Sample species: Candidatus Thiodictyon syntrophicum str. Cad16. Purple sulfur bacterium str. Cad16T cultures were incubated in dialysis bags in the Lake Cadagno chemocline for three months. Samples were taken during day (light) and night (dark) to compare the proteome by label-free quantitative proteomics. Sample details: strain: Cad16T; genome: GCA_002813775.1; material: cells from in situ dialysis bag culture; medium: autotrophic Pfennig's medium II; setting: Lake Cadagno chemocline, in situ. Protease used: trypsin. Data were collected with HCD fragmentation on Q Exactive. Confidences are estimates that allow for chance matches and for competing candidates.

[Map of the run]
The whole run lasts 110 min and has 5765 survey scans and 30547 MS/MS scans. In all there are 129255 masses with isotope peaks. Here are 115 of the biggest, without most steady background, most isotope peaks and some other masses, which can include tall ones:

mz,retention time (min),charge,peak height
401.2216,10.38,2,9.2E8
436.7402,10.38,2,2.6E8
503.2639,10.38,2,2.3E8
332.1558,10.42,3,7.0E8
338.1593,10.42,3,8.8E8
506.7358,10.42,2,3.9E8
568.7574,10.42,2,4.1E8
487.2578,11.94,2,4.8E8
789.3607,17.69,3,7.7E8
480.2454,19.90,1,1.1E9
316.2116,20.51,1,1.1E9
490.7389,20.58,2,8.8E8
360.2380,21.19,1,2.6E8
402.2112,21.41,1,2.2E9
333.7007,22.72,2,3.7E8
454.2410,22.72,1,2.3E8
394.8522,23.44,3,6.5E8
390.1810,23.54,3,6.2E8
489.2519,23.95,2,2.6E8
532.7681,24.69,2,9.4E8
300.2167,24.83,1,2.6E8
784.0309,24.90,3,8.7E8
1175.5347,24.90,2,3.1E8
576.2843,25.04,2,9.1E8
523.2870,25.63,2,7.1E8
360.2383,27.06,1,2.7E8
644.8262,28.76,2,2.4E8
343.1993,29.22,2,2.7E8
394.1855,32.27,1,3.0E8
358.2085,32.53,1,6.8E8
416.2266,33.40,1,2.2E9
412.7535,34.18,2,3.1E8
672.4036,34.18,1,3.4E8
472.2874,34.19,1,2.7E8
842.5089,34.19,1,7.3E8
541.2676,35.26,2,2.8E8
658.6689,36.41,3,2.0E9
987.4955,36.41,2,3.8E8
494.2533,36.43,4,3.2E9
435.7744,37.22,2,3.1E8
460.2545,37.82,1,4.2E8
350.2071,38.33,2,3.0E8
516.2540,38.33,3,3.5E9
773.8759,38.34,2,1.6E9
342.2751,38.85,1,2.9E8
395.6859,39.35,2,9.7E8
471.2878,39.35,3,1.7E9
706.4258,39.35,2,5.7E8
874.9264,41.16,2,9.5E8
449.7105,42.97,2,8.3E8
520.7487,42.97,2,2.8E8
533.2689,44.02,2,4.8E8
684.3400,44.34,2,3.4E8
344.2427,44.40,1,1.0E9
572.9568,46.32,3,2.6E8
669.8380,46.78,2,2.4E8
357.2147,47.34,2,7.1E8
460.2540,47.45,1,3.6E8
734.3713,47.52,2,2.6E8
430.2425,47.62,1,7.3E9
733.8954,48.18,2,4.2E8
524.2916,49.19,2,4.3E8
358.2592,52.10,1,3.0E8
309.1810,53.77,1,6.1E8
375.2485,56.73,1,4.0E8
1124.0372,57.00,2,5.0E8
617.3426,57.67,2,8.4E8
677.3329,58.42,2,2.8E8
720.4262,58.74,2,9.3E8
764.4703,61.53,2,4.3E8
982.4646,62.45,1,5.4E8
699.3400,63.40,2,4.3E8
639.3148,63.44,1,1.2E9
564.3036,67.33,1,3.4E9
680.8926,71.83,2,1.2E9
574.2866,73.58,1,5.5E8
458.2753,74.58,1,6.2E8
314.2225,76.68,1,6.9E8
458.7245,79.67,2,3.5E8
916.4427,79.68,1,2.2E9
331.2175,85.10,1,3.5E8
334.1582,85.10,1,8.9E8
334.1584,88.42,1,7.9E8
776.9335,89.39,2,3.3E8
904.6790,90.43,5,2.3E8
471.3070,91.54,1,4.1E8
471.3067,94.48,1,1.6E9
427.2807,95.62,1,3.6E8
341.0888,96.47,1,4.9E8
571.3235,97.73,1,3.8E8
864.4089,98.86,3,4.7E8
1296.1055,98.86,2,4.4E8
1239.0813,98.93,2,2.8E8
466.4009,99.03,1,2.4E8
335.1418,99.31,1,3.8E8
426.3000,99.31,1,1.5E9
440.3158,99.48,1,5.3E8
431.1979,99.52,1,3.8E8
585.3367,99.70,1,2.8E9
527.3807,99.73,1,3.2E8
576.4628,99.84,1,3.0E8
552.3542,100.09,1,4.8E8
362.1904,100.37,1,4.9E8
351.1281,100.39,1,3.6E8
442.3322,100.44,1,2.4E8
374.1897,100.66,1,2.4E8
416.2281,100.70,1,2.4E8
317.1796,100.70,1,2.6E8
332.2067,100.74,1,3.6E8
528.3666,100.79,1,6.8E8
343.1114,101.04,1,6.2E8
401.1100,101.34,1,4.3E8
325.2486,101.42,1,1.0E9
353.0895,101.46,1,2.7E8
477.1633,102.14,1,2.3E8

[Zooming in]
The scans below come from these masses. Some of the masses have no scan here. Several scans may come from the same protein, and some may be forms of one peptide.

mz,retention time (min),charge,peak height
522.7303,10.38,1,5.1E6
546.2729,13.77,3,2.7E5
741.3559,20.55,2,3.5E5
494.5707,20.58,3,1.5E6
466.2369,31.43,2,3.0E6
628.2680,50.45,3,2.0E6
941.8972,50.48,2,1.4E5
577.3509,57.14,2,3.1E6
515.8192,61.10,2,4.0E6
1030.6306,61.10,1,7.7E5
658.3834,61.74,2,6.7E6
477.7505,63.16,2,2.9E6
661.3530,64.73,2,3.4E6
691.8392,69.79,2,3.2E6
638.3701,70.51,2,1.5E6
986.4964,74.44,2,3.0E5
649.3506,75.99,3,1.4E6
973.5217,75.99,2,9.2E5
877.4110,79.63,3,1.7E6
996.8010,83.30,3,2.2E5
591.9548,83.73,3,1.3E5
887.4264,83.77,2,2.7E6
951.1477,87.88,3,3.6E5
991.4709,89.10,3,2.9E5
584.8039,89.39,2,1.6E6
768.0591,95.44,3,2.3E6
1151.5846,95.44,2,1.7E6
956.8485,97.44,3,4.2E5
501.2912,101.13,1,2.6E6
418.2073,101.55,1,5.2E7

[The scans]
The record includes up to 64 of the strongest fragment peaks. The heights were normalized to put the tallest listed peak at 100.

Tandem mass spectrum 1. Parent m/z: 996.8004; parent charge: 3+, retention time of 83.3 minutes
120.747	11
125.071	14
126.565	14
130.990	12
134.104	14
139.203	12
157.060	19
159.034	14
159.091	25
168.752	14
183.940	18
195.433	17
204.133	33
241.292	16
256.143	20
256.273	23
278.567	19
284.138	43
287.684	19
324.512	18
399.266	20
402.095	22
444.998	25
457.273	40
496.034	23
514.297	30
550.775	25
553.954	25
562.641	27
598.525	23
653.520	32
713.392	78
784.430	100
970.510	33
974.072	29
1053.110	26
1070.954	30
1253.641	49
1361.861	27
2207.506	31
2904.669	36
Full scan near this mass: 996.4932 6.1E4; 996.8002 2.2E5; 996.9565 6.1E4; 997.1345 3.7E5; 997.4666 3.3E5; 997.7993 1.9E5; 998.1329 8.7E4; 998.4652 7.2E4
Top candidate: DSSGTTFIM(ox)TNHLGAADPWWAAQGPGVGK
Confidence in the match: probable
Other candidates: -
From: Phosphate-binding protein PstS (THSYN_30850, A0A2K8UI96, Candidatus Thiodictyon)
What each peak is: 784.43 -> y9; 713.39 -> y8; 1253.64 -> y12; 457.27 -> y5; 970.51 -> y10; 204.13 -> y2; 514.30 -> y6; 159.09 -> imm. W

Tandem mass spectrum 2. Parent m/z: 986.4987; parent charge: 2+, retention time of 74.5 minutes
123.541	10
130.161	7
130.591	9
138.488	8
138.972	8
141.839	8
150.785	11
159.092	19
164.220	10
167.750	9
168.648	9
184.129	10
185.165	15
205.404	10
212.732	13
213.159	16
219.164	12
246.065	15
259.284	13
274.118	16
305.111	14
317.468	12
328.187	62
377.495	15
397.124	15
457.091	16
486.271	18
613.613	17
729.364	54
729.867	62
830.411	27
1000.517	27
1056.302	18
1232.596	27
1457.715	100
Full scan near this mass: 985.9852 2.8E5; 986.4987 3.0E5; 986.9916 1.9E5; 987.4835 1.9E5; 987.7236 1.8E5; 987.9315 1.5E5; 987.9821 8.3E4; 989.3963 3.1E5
Top candidate: LVDWPGAMTAVGNEGVAQR at M+1
Confidence in the match: probable
Other candidates: -
From: Phosphate-binding protein PstS (THSYN_30850, A0A2K8UI96, Candidatus Thiodictyon)
What each peak is: 1457.72 -> y15; 328.19 -> b3; 729.87 -> y15^2+i; 729.36 -> y15^2; 830.41 -> y8; 1232.60 -> y12; 1000.52 -> y10; 159.09 -> imm. W; 213.16 -> b2; 185.17 -> a2

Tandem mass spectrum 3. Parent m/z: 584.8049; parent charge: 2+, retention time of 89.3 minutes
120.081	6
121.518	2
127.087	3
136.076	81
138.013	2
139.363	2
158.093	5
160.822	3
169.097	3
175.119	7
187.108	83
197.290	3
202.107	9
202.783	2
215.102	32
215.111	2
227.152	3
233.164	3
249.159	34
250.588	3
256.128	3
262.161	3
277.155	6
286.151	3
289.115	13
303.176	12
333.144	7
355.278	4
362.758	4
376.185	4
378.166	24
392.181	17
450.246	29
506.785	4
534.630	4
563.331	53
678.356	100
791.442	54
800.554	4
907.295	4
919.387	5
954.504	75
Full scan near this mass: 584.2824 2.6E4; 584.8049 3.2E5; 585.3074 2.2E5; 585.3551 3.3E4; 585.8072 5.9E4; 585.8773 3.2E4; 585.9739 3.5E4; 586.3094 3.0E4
Top candidate: DVYLDIFAGR
Confidence in the match: secure
Other candidates: -
From: Phosphate-binding protein PstS (THSYN_30850, A0A2K8UI96, Candidatus Thiodictyon)
What each peak is: 678.36 -> y6; 187.11 -> a2; 136.08 -> imm. Y; 954.50 -> y8; 791.44 -> y7; 563.33 -> y5; 249.16 -> internal YL-CO; 215.10 -> b2; 450.25 -> y4; 378.17 -> b3; 392.18 -> internal YLD; 303.18 -> y3; 175.12 -> y1; 120.08 -> imm. F; 277.16 -> internal YL; 158.09 -> y1-NH3; 376.19 -> internal DIF; 286.15 -> y3-NH3; 215.11 -> y2-NH3

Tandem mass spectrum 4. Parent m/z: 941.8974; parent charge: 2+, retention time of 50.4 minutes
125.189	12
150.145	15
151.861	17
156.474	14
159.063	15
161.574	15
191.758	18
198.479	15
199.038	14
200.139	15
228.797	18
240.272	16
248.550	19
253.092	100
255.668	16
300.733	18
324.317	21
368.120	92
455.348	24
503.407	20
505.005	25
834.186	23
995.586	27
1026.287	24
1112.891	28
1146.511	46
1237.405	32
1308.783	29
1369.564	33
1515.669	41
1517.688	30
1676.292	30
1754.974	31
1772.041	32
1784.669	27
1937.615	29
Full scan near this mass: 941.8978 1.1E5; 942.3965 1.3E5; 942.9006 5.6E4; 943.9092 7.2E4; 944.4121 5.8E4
Top candidate: DHDPASNPYGADFDYAK
Confidence in the match: uncertain
Other candidates: -
From: Catalase-peroxidase (katG, A0A2K8U2Z3, Candidatus Thiodictyon), if the peptide is right
What each peak is: 253.09 -> b2; 368.12 -> b3; 1146.51 -> y10; 1515.67 -> y14; 1369.56 -> b13-H2O; 200.14 -> y2-H2O

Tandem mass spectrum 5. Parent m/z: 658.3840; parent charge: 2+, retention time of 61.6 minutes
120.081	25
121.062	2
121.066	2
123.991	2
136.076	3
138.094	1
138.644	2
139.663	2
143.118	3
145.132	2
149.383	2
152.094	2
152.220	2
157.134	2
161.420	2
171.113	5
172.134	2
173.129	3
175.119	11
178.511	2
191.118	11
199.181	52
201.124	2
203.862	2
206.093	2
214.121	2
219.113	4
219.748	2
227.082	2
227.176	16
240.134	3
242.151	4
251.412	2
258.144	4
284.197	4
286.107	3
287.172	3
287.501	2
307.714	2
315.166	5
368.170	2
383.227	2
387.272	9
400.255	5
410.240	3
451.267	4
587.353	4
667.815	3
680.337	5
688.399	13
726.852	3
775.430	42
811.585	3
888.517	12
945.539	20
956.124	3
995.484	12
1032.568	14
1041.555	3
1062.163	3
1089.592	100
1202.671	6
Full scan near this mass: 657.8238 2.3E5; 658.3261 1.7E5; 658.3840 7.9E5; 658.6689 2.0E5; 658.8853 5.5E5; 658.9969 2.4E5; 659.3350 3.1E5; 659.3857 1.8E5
Top candidate: ILGSGLSTAELVR
Confidence in the match: secure
Other candidates: -
From: Catalase-peroxidase (katG, A0A2K8U2Z3, Candidatus Thiodictyon)
What each peak is: 1089.59 -> y11; 199.18 -> a2; 775.43 -> y7; 945.54 -> y9; 227.18 -> b2; 1032.57 -> y10; 688.40 -> y6; 888.52 -> y8; 175.12 -> y1; 387.27 -> y3; 1202.67 -> y12; 315.17 -> internal LGSG; 171.11 -> internal LG; 587.35 -> y5; 258.14 -> internal LGS; 284.20 -> b3; 410.24 -> b5-H2O; 173.13 -> internal LS-CO; 143.12 -> internal LG-CO; 240.13 -> internal LGS-H2O; 201.12 -> internal LS

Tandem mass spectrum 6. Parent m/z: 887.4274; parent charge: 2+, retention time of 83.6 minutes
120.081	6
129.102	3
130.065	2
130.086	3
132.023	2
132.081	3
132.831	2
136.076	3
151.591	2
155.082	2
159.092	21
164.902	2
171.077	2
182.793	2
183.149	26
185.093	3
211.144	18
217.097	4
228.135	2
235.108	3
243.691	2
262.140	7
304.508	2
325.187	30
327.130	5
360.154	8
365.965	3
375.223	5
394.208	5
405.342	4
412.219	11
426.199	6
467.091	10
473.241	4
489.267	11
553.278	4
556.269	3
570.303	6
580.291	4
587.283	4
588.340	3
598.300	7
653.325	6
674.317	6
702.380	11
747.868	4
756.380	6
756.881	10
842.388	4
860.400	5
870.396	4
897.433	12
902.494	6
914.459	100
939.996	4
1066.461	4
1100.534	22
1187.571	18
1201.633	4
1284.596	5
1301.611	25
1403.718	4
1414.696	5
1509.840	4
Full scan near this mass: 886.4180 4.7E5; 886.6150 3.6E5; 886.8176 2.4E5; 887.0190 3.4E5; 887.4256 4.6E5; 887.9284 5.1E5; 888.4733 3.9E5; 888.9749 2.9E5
Top candidate: FDPLNSWPDNVNLDK
Confidence in the match: secure
Other candidates: -
From: Catalase-peroxidase (katG, A0A2K8U2Z3, Candidatus Thiodictyon)
What each peak is: 914.46 -> y8; 325.19 -> internal PLN; 183.15 -> internal PL-CO; 1301.61 -> y11; 1100.53 -> y9; 159.09 -> imm. W; 1187.57 -> y10; 211.14 -> internal PL; 897.43 -> y8-NH3; 412.22 -> internal PLNS; 702.38 -> y6; 489.27 -> y4; 756.88 -> y13^2+i; 360.15 -> b3; 262.14 -> y2; 598.30 -> internal PLNSW; 653.33 -> internal PDNVNL; 674.32 -> b6; 756.38 -> y13^2; 120.08 -> imm. F; 426.20 -> internal PDNV; 1414.70 -> y12; 860.40 -> b7; 327.13 -> internal PDN; 375.22 -> y3; 1284.60 -> y11-NH3; 842.39 -> b7-H2O; 587.28 -> b5; 473.24 -> b4; 747.87 -> y13-NH3^2; 235.11 -> a2; 588.34 -> y5; 130.09 -> y1-NH3; 129.10 -> y1-H2O; 228.14 -> internal LN

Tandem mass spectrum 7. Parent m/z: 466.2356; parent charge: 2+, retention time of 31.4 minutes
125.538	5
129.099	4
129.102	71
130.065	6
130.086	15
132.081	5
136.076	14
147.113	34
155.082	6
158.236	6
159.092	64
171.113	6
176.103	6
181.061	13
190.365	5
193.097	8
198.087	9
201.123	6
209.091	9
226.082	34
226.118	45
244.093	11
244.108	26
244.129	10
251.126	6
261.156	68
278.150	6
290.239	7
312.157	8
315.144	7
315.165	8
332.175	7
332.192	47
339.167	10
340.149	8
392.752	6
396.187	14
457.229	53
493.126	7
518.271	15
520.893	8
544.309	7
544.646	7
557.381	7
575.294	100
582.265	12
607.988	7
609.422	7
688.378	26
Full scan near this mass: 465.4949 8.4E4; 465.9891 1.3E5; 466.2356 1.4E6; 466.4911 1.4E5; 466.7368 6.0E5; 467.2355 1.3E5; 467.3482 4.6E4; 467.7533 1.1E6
Top candidate: QDLGWANK
Confidence in the match: secure
Other candidates: -
From: Catalase-peroxidase (katG, A0A2K8U2Z3, Candidatus Thiodictyon)
What each peak is: 575.29 -> y5; 129.10 -> y1-H2O; 261.16 -> y2; 159.09 -> imm. W; 457.23 -> prec-H2O^2; 332.19 -> y3; 226.08 -> b2-H2O; 147.11 -> y1; 688.38 -> y6; 244.11 -> internal GW; 130.09 -> y1-NH3; 518.27 -> y4; 396.19 -> b4-H2O; 582.27 -> b5-H2O; 244.09 -> b2; 339.17 -> b3-H2O; 244.13 -> y2-NH3; 315.17 -> y3-NH3; 340.15 -> b3-NH3; 315.14 -> internal GWA; 251.13 -> y4-NH3^2; 171.11 -> internal LG

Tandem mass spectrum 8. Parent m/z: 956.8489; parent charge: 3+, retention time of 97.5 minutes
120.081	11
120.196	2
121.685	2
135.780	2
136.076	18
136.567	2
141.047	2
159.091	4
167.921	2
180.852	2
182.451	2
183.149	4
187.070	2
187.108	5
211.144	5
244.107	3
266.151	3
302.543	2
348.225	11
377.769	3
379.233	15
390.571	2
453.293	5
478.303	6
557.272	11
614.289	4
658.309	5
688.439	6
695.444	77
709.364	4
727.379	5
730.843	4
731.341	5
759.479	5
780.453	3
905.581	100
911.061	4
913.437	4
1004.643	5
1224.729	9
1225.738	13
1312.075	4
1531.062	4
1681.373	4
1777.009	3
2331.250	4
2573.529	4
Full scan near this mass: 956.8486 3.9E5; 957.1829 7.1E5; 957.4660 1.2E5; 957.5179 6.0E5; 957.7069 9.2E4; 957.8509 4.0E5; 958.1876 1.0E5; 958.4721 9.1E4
Top candidate: EALGWGLGEGQSFAGALGYVPLPPAIVAK
Confidence in the match: probable
Other candidates: -
From: Phosphate-binding protein PstS (THSYN_30850, A0A2K8UI96, Candidatus Thiodictyon)
What each peak is: 905.58 -> y9; 695.44 -> y7; 136.08 -> imm. Y; 379.23 -> internal LPPA; 1225.74 -> y12+i; 348.23 -> y7^2; 120.08 -> imm. F; 557.27 -> b5; 1224.73 -> y12; 478.30 -> internal PPAIV; 211.14 -> internal PL; 1004.64 -> y10; 727.38 -> b7; 453.29 -> y9^2; 183.15 -> internal PL-CO; 913.44 -> b9; 159.09 -> imm. W; 709.36 -> b7-H2O; 614.29 -> b6; 266.15 -> internal PPA; 244.11 -> internal GW; 187.07 -> internal GE

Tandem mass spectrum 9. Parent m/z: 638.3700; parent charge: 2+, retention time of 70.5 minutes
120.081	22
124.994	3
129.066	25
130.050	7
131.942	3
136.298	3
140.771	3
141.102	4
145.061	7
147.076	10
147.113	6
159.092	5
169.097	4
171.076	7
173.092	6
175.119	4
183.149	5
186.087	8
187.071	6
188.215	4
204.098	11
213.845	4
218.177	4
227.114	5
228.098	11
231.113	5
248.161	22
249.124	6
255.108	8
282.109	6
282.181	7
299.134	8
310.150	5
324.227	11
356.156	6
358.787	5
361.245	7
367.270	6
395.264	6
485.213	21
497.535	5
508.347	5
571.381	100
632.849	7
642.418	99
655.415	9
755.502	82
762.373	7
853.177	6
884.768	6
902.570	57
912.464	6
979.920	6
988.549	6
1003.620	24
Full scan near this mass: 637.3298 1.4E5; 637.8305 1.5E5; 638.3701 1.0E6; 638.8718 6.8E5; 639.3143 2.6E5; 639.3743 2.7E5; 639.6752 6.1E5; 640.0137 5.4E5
Top candidate: GAGSTFIAPLLTK
Confidence in the match: secure
Other candidates: -
From: Phosphate-binding protein PstS (THSYN_30850, A0A2K8UI96, Candidatus Thiodictyon)
What each peak is: 571.38 -> y5; 642.42 -> y6; 755.50 -> y7; 902.57 -> y8; 129.07 -> b2; 1003.62 -> y9; 120.08 -> imm. F; 248.16 -> y2; 324.23 -> internal PLL; 186.09 -> b3; 255.11 -> b4-H2O; 282.18 -> internal IAP; 361.25 -> y3; 145.06 -> internal GS; 356.16 -> b5-H2O; 249.12 -> internal TF; 395.26 -> internal IAPL; 147.11 -> y1; 231.11 -> internal TF-H2O; 169.10 -> internal AP; 141.10 -> internal AP-CO

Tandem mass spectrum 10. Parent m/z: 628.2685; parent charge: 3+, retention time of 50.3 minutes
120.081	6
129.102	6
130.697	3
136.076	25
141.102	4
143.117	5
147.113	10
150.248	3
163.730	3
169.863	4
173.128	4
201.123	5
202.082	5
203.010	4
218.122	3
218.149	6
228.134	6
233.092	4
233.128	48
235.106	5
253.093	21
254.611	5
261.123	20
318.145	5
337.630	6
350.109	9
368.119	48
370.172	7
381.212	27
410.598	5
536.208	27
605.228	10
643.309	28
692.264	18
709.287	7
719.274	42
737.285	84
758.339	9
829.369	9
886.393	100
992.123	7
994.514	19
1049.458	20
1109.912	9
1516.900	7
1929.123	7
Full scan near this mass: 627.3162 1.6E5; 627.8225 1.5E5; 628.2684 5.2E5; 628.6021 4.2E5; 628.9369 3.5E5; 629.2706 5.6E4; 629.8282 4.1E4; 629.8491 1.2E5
Top candidate: DHDPASNPYGADFDYAK
Confidence in the match: secure
Other candidates: -
From: Catalase-peroxidase (katG, A0A2K8U2Z3, Candidatus Thiodictyon)
What each peak is: 886.39 -> y8; 737.29 -> b7; 368.12 -> b3; 233.13 -> internal PY-CO; 719.27 -> b7-H2O; 643.31 -> y5; 536.21 -> b5; 381.21 -> y3; 136.08 -> imm. Y; 253.09 -> b2; 261.12 -> internal PY; 1049.46 -> y9; 605.23 -> b6-H2O; 147.11 -> y1; 350.11 -> b3-H2O; 829.37 -> y7; 758.34 -> y6; 370.17 -> internal PASN; 709.29 -> a7; 120.08 -> imm. F; 218.15 -> y2; 129.10 -> y1-H2O; 235.11 -> internal YA; 318.15 -> internal PYG; 201.12 -> y2-NH3; 202.08 -> internal SN; 233.09 -> b4^2

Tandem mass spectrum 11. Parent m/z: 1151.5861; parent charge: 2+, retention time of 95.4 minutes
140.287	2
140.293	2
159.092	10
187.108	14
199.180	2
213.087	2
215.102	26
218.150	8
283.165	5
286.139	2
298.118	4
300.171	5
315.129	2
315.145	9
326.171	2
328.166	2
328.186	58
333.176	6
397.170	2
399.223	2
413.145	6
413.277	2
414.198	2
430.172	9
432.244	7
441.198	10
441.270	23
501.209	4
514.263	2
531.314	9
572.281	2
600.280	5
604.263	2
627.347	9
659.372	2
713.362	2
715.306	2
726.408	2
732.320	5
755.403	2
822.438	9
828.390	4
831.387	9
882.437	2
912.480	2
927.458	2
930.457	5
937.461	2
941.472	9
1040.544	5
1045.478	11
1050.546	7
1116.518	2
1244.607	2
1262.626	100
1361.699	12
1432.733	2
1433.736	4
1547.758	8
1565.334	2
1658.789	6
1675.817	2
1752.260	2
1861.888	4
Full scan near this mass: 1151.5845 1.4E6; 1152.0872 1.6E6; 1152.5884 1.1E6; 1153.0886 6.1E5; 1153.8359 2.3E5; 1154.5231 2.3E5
Top candidate: DVLIWQDAVPDLDYQVVDAK
Confidence in the match: secure
Other candidates: -
From: Catalase-peroxidase (katG, A0A2K8U2Z3, Candidatus Thiodictyon)
What each peak is: 1262.63 -> y11; 328.19 -> b3; 215.10 -> b2; 441.27 -> b4; 187.11 -> a2; 1361.70 -> y12; 441.20 -> internal PDLD; 159.09 -> imm. W; 430.17 -> internal WQD; 315.15 -> internal WQ; 941.47 -> b8; 531.31 -> y5; 822.44 -> y7; 627.35 -> b5; 1547.76 -> y14; 218.15 -> y2; 1050.55 -> y9; 432.24 -> y4; 1658.79 -> y15-NH3; 333.18 -> y3; 300.17 -> internal IW; 1040.54 -> b9; 732.32 -> internal PDLDYQ; 501.21 -> internal WQDA; 1861.89 -> y16; 286.14 -> internal DAV; 604.26 -> internal PDLDY; 937.46 -> y8; 1432.73 -> y13; 659.37 -> y6; 1675.82 -> y15; 413.28 -> a4; 326.17 -> internal PDL; 213.09 -> internal PD; 1244.61 -> y11-H2O; 414.20 -> internal QDAV; 315.13 -> internal QDA; 755.40 -> b6

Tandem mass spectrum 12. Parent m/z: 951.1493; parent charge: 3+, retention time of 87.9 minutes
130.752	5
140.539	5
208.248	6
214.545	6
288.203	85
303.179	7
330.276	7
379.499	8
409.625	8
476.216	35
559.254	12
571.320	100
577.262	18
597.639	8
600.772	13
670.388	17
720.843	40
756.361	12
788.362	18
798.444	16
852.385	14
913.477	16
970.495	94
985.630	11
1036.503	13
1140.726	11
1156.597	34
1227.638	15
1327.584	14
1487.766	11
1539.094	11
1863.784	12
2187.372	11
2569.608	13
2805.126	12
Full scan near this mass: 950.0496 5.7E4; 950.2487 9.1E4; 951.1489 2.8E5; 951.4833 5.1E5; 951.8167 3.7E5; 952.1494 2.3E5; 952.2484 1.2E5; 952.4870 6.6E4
Top candidate: AGTM(ox)VTPNPQDAQLALASVGDQVPADLR
Confidence in the match: probable
Other candidates: -
From: Phosphate-binding protein PstS (THSYN_30850, A0A2K8UI96, Candidatus Thiodictyon)
What each peak is: 571.32 -> y5; 970.50 -> y9; 288.20 -> y2; 476.22 -> b5; 1156.60 -> y11; 788.36 -> b8; 577.26 -> b6; 670.39 -> y6; 913.48 -> y8; 798.44 -> y7; 1227.64 -> y12; 1327.58 -> b13; 559.25 -> b6-H2O

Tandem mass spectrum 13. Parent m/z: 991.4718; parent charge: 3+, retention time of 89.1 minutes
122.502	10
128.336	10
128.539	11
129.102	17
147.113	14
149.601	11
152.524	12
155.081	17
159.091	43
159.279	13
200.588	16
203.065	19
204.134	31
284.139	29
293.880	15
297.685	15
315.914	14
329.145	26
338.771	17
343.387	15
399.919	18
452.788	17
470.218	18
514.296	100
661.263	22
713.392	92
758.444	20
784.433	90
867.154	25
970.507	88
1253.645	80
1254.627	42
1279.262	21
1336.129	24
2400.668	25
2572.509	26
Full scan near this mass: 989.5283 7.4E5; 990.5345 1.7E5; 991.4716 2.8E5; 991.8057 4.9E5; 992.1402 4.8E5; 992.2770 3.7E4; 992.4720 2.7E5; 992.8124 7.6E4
Against scan 1, this peptide measures about 15.99 Da lighter. The peaks in common include that scan's y2, y6, y8, y9, y10 and y12.
Top candidate: DSSGTTFIMTNHLGAADPWWAAQGPGVGK
Confidence in the match: probable
Other candidates: -
From: Phosphate-binding protein PstS (THSYN_30850, A0A2K8UI96, Candidatus Thiodictyon)
What each peak is: 514.30 -> y6; 713.39 -> y8; 784.43 -> y9; 970.51 -> y10; 1253.65 -> y12; 159.09 -> imm. W; 204.13 -> y2; 284.14 -> internal PW; 203.07 -> b2; 470.22 -> internal PWW; 129.10 -> y1-H2O; 155.08 -> internal GP; 147.11 -> y1

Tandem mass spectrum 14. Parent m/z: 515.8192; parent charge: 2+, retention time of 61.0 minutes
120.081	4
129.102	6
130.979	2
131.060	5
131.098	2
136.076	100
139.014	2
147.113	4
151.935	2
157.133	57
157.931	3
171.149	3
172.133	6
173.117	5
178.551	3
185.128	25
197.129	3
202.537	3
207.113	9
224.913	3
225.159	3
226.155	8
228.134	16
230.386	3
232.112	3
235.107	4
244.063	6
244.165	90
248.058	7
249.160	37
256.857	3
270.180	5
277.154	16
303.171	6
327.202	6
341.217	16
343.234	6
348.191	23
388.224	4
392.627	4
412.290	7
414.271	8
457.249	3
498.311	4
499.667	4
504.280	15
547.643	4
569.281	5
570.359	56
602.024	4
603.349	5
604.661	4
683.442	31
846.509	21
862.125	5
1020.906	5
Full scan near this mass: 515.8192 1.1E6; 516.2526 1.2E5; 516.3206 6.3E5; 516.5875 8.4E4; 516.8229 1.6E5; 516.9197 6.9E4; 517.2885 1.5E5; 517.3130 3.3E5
Top candidate: ALYLGVAVPK
Confidence in the match: secure
Other candidates: -
From: Catalase-peroxidase (katG, A0A2K8U2Z3, Candidatus Thiodictyon)
What each peak is: 136.08 -> imm. Y; 244.17 -> y2; 157.13 -> a2; 570.36 -> y6; 249.16 -> internal LY-CO; 683.44 -> y7; 185.13 -> b2; 348.19 -> b3; 846.51 -> y8; 341.22 -> internal LGVA; 228.13 -> internal GVA; 277.15 -> internal LY; 414.27 -> y4; 226.16 -> y2-H2O; 129.10 -> y1-H2O; 327.20 -> internal GVAV; 343.23 -> y3; 270.18 -> internal LGV; 147.11 -> y1; 197.13 -> internal VP

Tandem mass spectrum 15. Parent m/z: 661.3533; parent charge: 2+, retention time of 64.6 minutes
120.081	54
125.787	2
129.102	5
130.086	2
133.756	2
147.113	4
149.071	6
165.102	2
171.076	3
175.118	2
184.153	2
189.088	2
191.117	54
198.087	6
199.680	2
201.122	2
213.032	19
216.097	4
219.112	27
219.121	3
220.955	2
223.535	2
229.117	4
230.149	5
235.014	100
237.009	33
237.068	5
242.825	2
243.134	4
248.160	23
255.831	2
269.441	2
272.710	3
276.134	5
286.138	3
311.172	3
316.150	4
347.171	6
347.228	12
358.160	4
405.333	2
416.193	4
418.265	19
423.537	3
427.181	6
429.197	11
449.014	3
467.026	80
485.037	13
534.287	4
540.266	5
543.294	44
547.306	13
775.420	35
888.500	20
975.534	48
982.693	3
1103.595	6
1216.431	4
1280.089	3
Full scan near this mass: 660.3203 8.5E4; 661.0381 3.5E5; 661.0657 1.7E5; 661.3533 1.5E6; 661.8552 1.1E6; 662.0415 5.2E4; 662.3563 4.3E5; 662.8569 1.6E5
Top candidate: AFQSLDLEAVTK
Confidence in the match: secure
Other candidates: -
From: Catalase-peroxidase (katG, A0A2K8U2Z3, Candidatus Thiodictyon)
What each peak is: 120.08 -> imm. F; 191.12 -> a2; 975.53 -> y9; 543.29 -> y10-H2O^2; 775.42 -> y7; 219.11 -> b2; 248.16 -> y2; 888.50 -> y8; 418.27 -> y4; 547.31 -> y5; 347.23 -> y3; 429.20 -> internal DLEA; 1103.60 -> y10; 347.17 -> b3; 198.09 -> internal QS-H2O; 276.13 -> internal FQ; 230.15 -> y2-H2O; 129.10 -> y1-H2O; 316.15 -> internal SLD; 243.13 -> internal LE; 147.11 -> y1; 229.12 -> internal LD; 416.19 -> b4-H2O; 358.16 -> internal DLE; 216.10 -> internal QS; 201.12 -> internal SL; 130.09 -> y1-NH3

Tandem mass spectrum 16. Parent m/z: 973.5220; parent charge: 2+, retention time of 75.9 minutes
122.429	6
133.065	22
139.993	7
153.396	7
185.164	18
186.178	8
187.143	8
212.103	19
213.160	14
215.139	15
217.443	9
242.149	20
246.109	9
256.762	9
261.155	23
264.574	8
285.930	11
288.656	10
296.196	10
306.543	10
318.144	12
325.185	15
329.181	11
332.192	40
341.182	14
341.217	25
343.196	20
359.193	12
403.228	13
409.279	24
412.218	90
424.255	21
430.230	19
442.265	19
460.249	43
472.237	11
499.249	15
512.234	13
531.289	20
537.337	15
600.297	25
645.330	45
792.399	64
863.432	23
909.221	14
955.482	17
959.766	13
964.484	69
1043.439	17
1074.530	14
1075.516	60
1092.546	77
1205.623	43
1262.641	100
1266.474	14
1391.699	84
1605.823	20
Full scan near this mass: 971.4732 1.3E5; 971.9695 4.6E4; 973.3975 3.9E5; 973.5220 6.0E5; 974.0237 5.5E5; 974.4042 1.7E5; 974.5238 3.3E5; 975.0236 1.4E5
Top candidate: VLQTLEGIQTAFNAGAAGGK
Confidence in the match: secure
Other candidates: -
From: Catalase-peroxidase (katG, A0A2K8U2Z3, Candidatus Thiodictyon)
What each peak is: 1262.64 -> y14; 1391.70 -> y15; 1092.55 -> y12; 964.48 -> y11; 792.40 -> y9; 1075.52 -> y12-NH3; 645.33 -> y8; 460.25 -> y6; 1205.62 -> y13; 332.19 -> y4; 341.22 -> b3; 261.16 -> y3; 863.43 -> y10; 424.26 -> b4-H2O; 1605.82 -> y17; 242.15 -> internal LQ; 343.20 -> internal LQT; 531.29 -> y7; 442.27 -> b4; 185.16 -> a2; 325.19 -> internal LQT-H2O; 537.34 -> b5-H2O; 215.14 -> internal TL; 213.16 -> b2; 1074.53 -> y12-H2O; 403.23 -> y5; 472.24 -> internal QTLE; 187.14 -> internal TL-CO

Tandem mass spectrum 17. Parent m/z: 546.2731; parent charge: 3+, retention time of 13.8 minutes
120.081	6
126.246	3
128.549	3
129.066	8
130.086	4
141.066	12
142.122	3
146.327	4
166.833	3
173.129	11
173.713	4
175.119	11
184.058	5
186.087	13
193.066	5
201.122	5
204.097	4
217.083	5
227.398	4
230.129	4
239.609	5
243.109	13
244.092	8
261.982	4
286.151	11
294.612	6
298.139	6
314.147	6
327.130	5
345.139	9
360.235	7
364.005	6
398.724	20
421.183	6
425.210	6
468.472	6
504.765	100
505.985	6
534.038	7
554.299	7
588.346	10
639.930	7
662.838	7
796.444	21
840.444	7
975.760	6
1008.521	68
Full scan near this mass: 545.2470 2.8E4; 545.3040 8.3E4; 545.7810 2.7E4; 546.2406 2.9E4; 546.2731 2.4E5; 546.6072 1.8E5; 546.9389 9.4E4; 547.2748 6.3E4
Top candidate: GGAGADTVPDAHVEGKR
Confidence in the match: secure
Other candidates: -
From: Catalase-peroxidase (katG, A0A2K8U2Z3, Candidatus Thiodictyon)
What each peak is: 504.77 -> y9^2; 1008.52 -> y9; 796.44 -> y7; 398.72 -> y7^2; 186.09 -> b3; 243.11 -> b4; 173.13 -> internal TV-CO; 175.12 -> y1; 286.15 -> a5; 588.35 -> y5; 345.14 -> internal GADT; 129.07 -> internal GA; 244.09 -> internal GAD; 554.30 -> y10^2; 360.24 -> y3; 421.18 -> internal PDAH; 314.15 -> b5; 217.08 -> internal DT; 201.12 -> internal TV

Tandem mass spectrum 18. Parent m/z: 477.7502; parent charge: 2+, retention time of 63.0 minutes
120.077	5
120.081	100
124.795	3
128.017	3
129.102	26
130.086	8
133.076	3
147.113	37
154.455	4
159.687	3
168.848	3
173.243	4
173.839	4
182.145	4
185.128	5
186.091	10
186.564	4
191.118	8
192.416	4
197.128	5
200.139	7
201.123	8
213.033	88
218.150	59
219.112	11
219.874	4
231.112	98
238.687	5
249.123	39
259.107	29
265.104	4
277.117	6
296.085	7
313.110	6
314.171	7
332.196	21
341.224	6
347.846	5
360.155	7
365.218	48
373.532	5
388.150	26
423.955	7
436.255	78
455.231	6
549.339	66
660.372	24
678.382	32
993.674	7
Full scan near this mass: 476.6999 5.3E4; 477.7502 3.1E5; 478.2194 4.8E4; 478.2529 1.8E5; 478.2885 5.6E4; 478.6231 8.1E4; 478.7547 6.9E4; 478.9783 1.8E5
Top candidate: EFELAFAK
Confidence in the match: secure
Other candidates: -
From: Catalase-peroxidase (katG, A0A2K8U2Z3, Candidatus Thiodictyon)
What each peak is: 120.08 -> imm. F; 436.26 -> y4; 549.34 -> y5; 218.15 -> y2; 365.22 -> y3; 249.12 -> a2; 147.11 -> y1; 678.38 -> y6; 259.11 -> b2-H2O; 388.15 -> b3-H2O; 129.10 -> y1-H2O; 660.37 -> y6-H2O; 332.20 -> internal LAF; 219.11 -> internal AF; 130.09 -> y1-NH3; 201.12 -> y2-NH3; 191.12 -> internal AF-CO; 314.17 -> internal ELA; 200.14 -> y2-H2O; 277.12 -> b2; 185.13 -> internal LA

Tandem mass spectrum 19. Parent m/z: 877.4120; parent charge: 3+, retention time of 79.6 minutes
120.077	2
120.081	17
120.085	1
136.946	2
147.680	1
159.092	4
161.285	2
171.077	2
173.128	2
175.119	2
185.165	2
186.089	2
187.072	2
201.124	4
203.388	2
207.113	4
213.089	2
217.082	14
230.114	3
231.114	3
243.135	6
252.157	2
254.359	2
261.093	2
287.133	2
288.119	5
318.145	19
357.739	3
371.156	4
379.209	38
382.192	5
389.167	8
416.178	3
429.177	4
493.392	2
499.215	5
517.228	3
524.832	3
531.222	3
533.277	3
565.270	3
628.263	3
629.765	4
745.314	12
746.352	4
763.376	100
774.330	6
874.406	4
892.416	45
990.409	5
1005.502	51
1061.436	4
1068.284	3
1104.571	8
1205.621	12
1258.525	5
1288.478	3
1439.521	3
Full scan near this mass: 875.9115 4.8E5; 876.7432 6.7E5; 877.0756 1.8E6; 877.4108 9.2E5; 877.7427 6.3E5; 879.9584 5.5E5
Top candidate: TDATQEQTDAQSFTVLEPTADGFR at M+2
Confidence in the match: secure
Other candidates: -
From: Catalase-peroxidase (katG, A0A2K8U2Z3, Candidatus Thiodictyon)
What each peak is: 763.38 -> y7; 1005.50 -> y9; 892.42 -> y8; 379.21 -> y3; 120.08 -> imm. F; 217.08 -> b2; 1205.62 -> y11; 1104.57 -> y10; 389.17 -> b4; 774.33 -> b7; 243.14 -> internal LE; 499.22 -> b5-H2O; 382.19 -> y7^2; 1258.53 -> b12-H2O; 990.41 -> b9; 288.12 -> b3; 1061.44 -> b10; 874.41 -> y8-H2O; 201.12 -> internal TV; 746.35 -> y7-NH3; 371.16 -> b4-H2O; 628.26 -> b6-H2O; 565.27 -> y5; 517.23 -> b5; 416.18 -> internal DATQ; 230.11 -> internal TQ; 287.13 -> internal AQS; 175.12 -> y1; 173.13 -> internal TV-CO; 187.07 -> internal DA

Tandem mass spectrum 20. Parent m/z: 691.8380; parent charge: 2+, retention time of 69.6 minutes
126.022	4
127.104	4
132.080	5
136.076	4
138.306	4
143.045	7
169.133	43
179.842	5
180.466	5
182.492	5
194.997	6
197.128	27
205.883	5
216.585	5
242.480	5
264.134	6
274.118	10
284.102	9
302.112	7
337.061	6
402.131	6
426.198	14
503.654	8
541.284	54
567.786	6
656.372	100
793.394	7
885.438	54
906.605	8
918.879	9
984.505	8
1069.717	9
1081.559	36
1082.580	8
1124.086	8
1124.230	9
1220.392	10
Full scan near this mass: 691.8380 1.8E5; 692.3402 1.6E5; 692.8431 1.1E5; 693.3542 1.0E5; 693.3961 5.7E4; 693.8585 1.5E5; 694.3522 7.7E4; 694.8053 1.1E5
Top candidate: DWPVNDPAELAR
Confidence in the match: probable
Other candidates: -
From: Catalase-peroxidase (katG, A0A2K8U2Z3, Candidatus Thiodictyon)
What each peak is: 656.37 -> y6; 541.28 -> y10^2; 885.44 -> y8; 169.13 -> internal PV-CO; 1081.56 -> y10; 197.13 -> internal PV; 426.20 -> internal PVND; 274.12 -> a2; 284.10 -> b2-H2O; 984.51 -> y9; 302.11 -> b2

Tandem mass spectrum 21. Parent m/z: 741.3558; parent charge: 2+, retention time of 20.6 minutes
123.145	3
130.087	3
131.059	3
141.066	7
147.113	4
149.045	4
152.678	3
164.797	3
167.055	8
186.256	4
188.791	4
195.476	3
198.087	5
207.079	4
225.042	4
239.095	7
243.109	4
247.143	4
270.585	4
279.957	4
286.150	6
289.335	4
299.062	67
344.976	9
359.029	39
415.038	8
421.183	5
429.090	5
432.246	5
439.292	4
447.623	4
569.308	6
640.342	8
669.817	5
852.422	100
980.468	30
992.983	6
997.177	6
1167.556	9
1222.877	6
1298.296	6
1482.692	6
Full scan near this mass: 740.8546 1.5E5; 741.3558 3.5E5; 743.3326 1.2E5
Top candidate: GGAGADTVPDAHVEGK at M+1
Confidence in the match: probable
Other candidates: -
From: Catalase-peroxidase (katG, A0A2K8U2Z3, Candidatus Thiodictyon)
What each peak is: 852.42 -> y8; 1167.56 -> y11; 640.34 -> y6; 569.31 -> y5; 421.18 -> internal PDAH; 432.25 -> y4; 243.11 -> b4; 147.11 -> y1; 130.09 -> y1-NH3

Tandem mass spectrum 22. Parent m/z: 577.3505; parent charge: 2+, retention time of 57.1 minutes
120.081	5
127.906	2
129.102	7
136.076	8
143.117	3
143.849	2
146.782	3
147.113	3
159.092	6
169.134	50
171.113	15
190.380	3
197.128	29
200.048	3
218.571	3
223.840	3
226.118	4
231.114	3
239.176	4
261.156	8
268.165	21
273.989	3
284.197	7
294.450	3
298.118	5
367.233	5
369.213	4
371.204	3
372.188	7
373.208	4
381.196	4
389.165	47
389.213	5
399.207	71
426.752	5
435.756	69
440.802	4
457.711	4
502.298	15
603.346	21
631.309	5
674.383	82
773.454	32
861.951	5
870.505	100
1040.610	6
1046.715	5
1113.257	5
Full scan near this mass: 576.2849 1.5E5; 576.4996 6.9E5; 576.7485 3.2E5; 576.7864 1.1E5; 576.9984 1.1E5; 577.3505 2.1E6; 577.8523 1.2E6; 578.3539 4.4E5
Top candidate: LGLPVATLQNK
Confidence in the match: secure
Other candidates: -
From: Phosphate-binding protein PstS (THSYN_30850, A0A2K8UI96, Candidatus Thiodictyon)
What each peak is: 870.51 -> y8; 674.38 -> y6; 435.76 -> y8^2; 169.13 -> internal PV-CO; 773.45 -> y7; 197.13 -> internal PV; 268.17 -> internal GLP; 603.35 -> y5; 502.30 -> y4; 171.11 -> b2; 261.16 -> y2; 372.19 -> y3-NH3; 129.10 -> y1-H2O; 284.20 -> b3; 1040.61 -> y10; 389.21 -> y3; 426.75 -> y8-H2O^2; 367.23 -> internal GLPV; 369.21 -> internal PVAT; 143.12 -> a2; 371.20 -> y3-H2O; 147.11 -> y1

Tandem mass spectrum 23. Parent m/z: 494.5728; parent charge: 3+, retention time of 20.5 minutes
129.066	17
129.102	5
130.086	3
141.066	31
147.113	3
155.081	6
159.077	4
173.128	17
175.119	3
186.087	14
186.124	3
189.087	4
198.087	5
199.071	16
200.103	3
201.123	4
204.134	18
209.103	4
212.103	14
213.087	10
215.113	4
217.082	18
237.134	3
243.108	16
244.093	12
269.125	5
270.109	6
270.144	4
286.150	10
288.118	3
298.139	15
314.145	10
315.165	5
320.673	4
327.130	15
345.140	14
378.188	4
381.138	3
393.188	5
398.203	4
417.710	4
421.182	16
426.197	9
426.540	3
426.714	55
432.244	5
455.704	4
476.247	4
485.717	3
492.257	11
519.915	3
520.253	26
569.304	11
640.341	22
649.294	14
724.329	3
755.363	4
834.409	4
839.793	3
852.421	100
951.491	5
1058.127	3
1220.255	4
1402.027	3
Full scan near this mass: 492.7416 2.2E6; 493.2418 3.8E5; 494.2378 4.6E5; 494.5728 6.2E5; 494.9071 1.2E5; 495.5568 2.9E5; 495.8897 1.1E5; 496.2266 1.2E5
Top candidate: GGAGADTVPDAHVEGK at M+1
Confidence in the match: secure
Other candidates: -
From: Catalase-peroxidase (katG, A0A2K8U2Z3, Candidatus Thiodictyon)
What each peak is: 852.42 -> y8; 426.71 -> y8^2; 520.25 -> internal PDAHV; 640.34 -> y6; 217.08 -> internal DT; 204.13 -> y2; 173.13 -> internal TV-CO; 129.07 -> internal GA; 199.07 -> internal DT-H2O; 421.18 -> internal PDAH; 243.11 -> b4; 345.14 -> internal GADT; 186.09 -> b3; 649.29 -> internal PDAHVE; 244.09 -> internal GAD; 569.30 -> y5; 286.15 -> a5; 314.15 -> b5; 213.09 -> internal PD; 270.11 -> internal ADT-H2O; 129.10 -> y1-H2O; 315.17 -> y3-H2O; 432.24 -> y4; 951.49 -> y9; 476.25 -> y9^2; 215.11 -> a4; 378.19 -> y7^2; 417.71 -> y8-H2O^2; 189.09 -> internal DT-CO; 201.12 -> internal TV; 755.36 -> y7; 320.67 -> y6^2; 834.41 -> y8-H2O; 209.10 -> internal AH; 200.10 -> internal AGA; 130.09 -> y1-NH3; 288.12 -> internal ADT; 186.12 -> y2-H2O; 147.11 -> y1; 237.13 -> internal HV

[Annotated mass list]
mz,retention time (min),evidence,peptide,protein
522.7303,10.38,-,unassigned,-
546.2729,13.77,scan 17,GGAGADTVPDAHVEGKR,katG
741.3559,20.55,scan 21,GGAGADTVPDAHVEGK at M+1,katG
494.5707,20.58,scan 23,GGAGADTVPDAHVEGK at M+1,katG
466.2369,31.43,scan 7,QDLGWANK,katG
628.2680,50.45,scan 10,DHDPASNPYGADFDYAK,katG
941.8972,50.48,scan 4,DHDPASNPYGADFDYAK (uncertain),"katG, if the peptide is right"
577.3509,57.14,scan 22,LGLPVATLQNK,Phosphate-binding protein PstS (A0A2K8UI96)
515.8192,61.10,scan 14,ALYLGVAVPK,katG
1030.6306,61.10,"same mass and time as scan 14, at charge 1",ALYLGVAVPK,katG
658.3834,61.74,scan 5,ILGSGLSTAELVR,katG
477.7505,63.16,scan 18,EFELAFAK,katG
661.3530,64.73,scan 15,AFQSLDLEAVTK,katG
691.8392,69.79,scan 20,DWPVNDPAELAR,katG
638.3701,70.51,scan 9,GAGSTFIAPLLTK,Phosphate-binding protein PstS (A0A2K8UI96)
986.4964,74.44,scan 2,LVDWPGAMTAVGNEGVAQR at M+1,Phosphate-binding protein PstS (A0A2K8UI96)
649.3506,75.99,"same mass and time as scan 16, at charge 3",VLQTLEGIQTAFNAGAAGGK,katG
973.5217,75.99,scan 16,VLQTLEGIQTAFNAGAAGGK,katG
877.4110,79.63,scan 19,TDATQEQTDAQSFTVLEPTADGFR at M+2,katG
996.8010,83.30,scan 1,DSSGTTFIM(ox)TNHLGAADPWWAAQGPGVGK,Phosphate-binding protein PstS (A0A2K8UI96)
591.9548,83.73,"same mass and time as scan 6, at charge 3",FDPLNSWPDNVNLDK,katG
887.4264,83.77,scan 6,FDPLNSWPDNVNLDK,katG
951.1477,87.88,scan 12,AGTM(ox)VTPNPQDAQLALASVGDQVPADLR,Phosphate-binding protein PstS (A0A2K8UI96)
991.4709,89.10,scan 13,DSSGTTFIMTNHLGAADPWWAAQGPGVGK,Phosphate-binding protein PstS (A0A2K8UI96)
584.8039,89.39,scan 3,DVYLDIFAGR,Phosphate-binding protein PstS (A0A2K8UI96)
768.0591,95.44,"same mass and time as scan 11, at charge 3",DVLIWQDAVPDLDYQVVDAK,katG
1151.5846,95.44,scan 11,DVLIWQDAVPDLDYQVVDAK,katG
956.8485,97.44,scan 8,EALGWGLGEGQSFAGALGYVPLPPAIVAK,Phosphate-binding protein PstS (A0A2K8UI96)
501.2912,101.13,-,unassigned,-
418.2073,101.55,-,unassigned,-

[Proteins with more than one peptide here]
- Scans 1, 2, 3, 8, 9, 12, 13 and 22: 7 peptides of Phosphate-binding protein PstS (THSYN_30850, A0A2K8UI96, Candidatus Thiodictyon). These scans cover residues 48-60, 144-153, 183-230, 249-287 and 324-352 of its 361 residues.
- Scans 5, 6, 7, 10, 11, 14, 15, 16, 17, 18, 19, 20, 21 and 23: 13 peptides of Catalase-peroxidase (katG, A0A2K8U2Z3, Candidatus Thiodictyon). These scans cover residues 48-76, 127-141, 295-302, 356-372, 403-410, 424-453, 462-474, 504-535 and 571-594 of its 742 residues. Scan 4 may belong here too.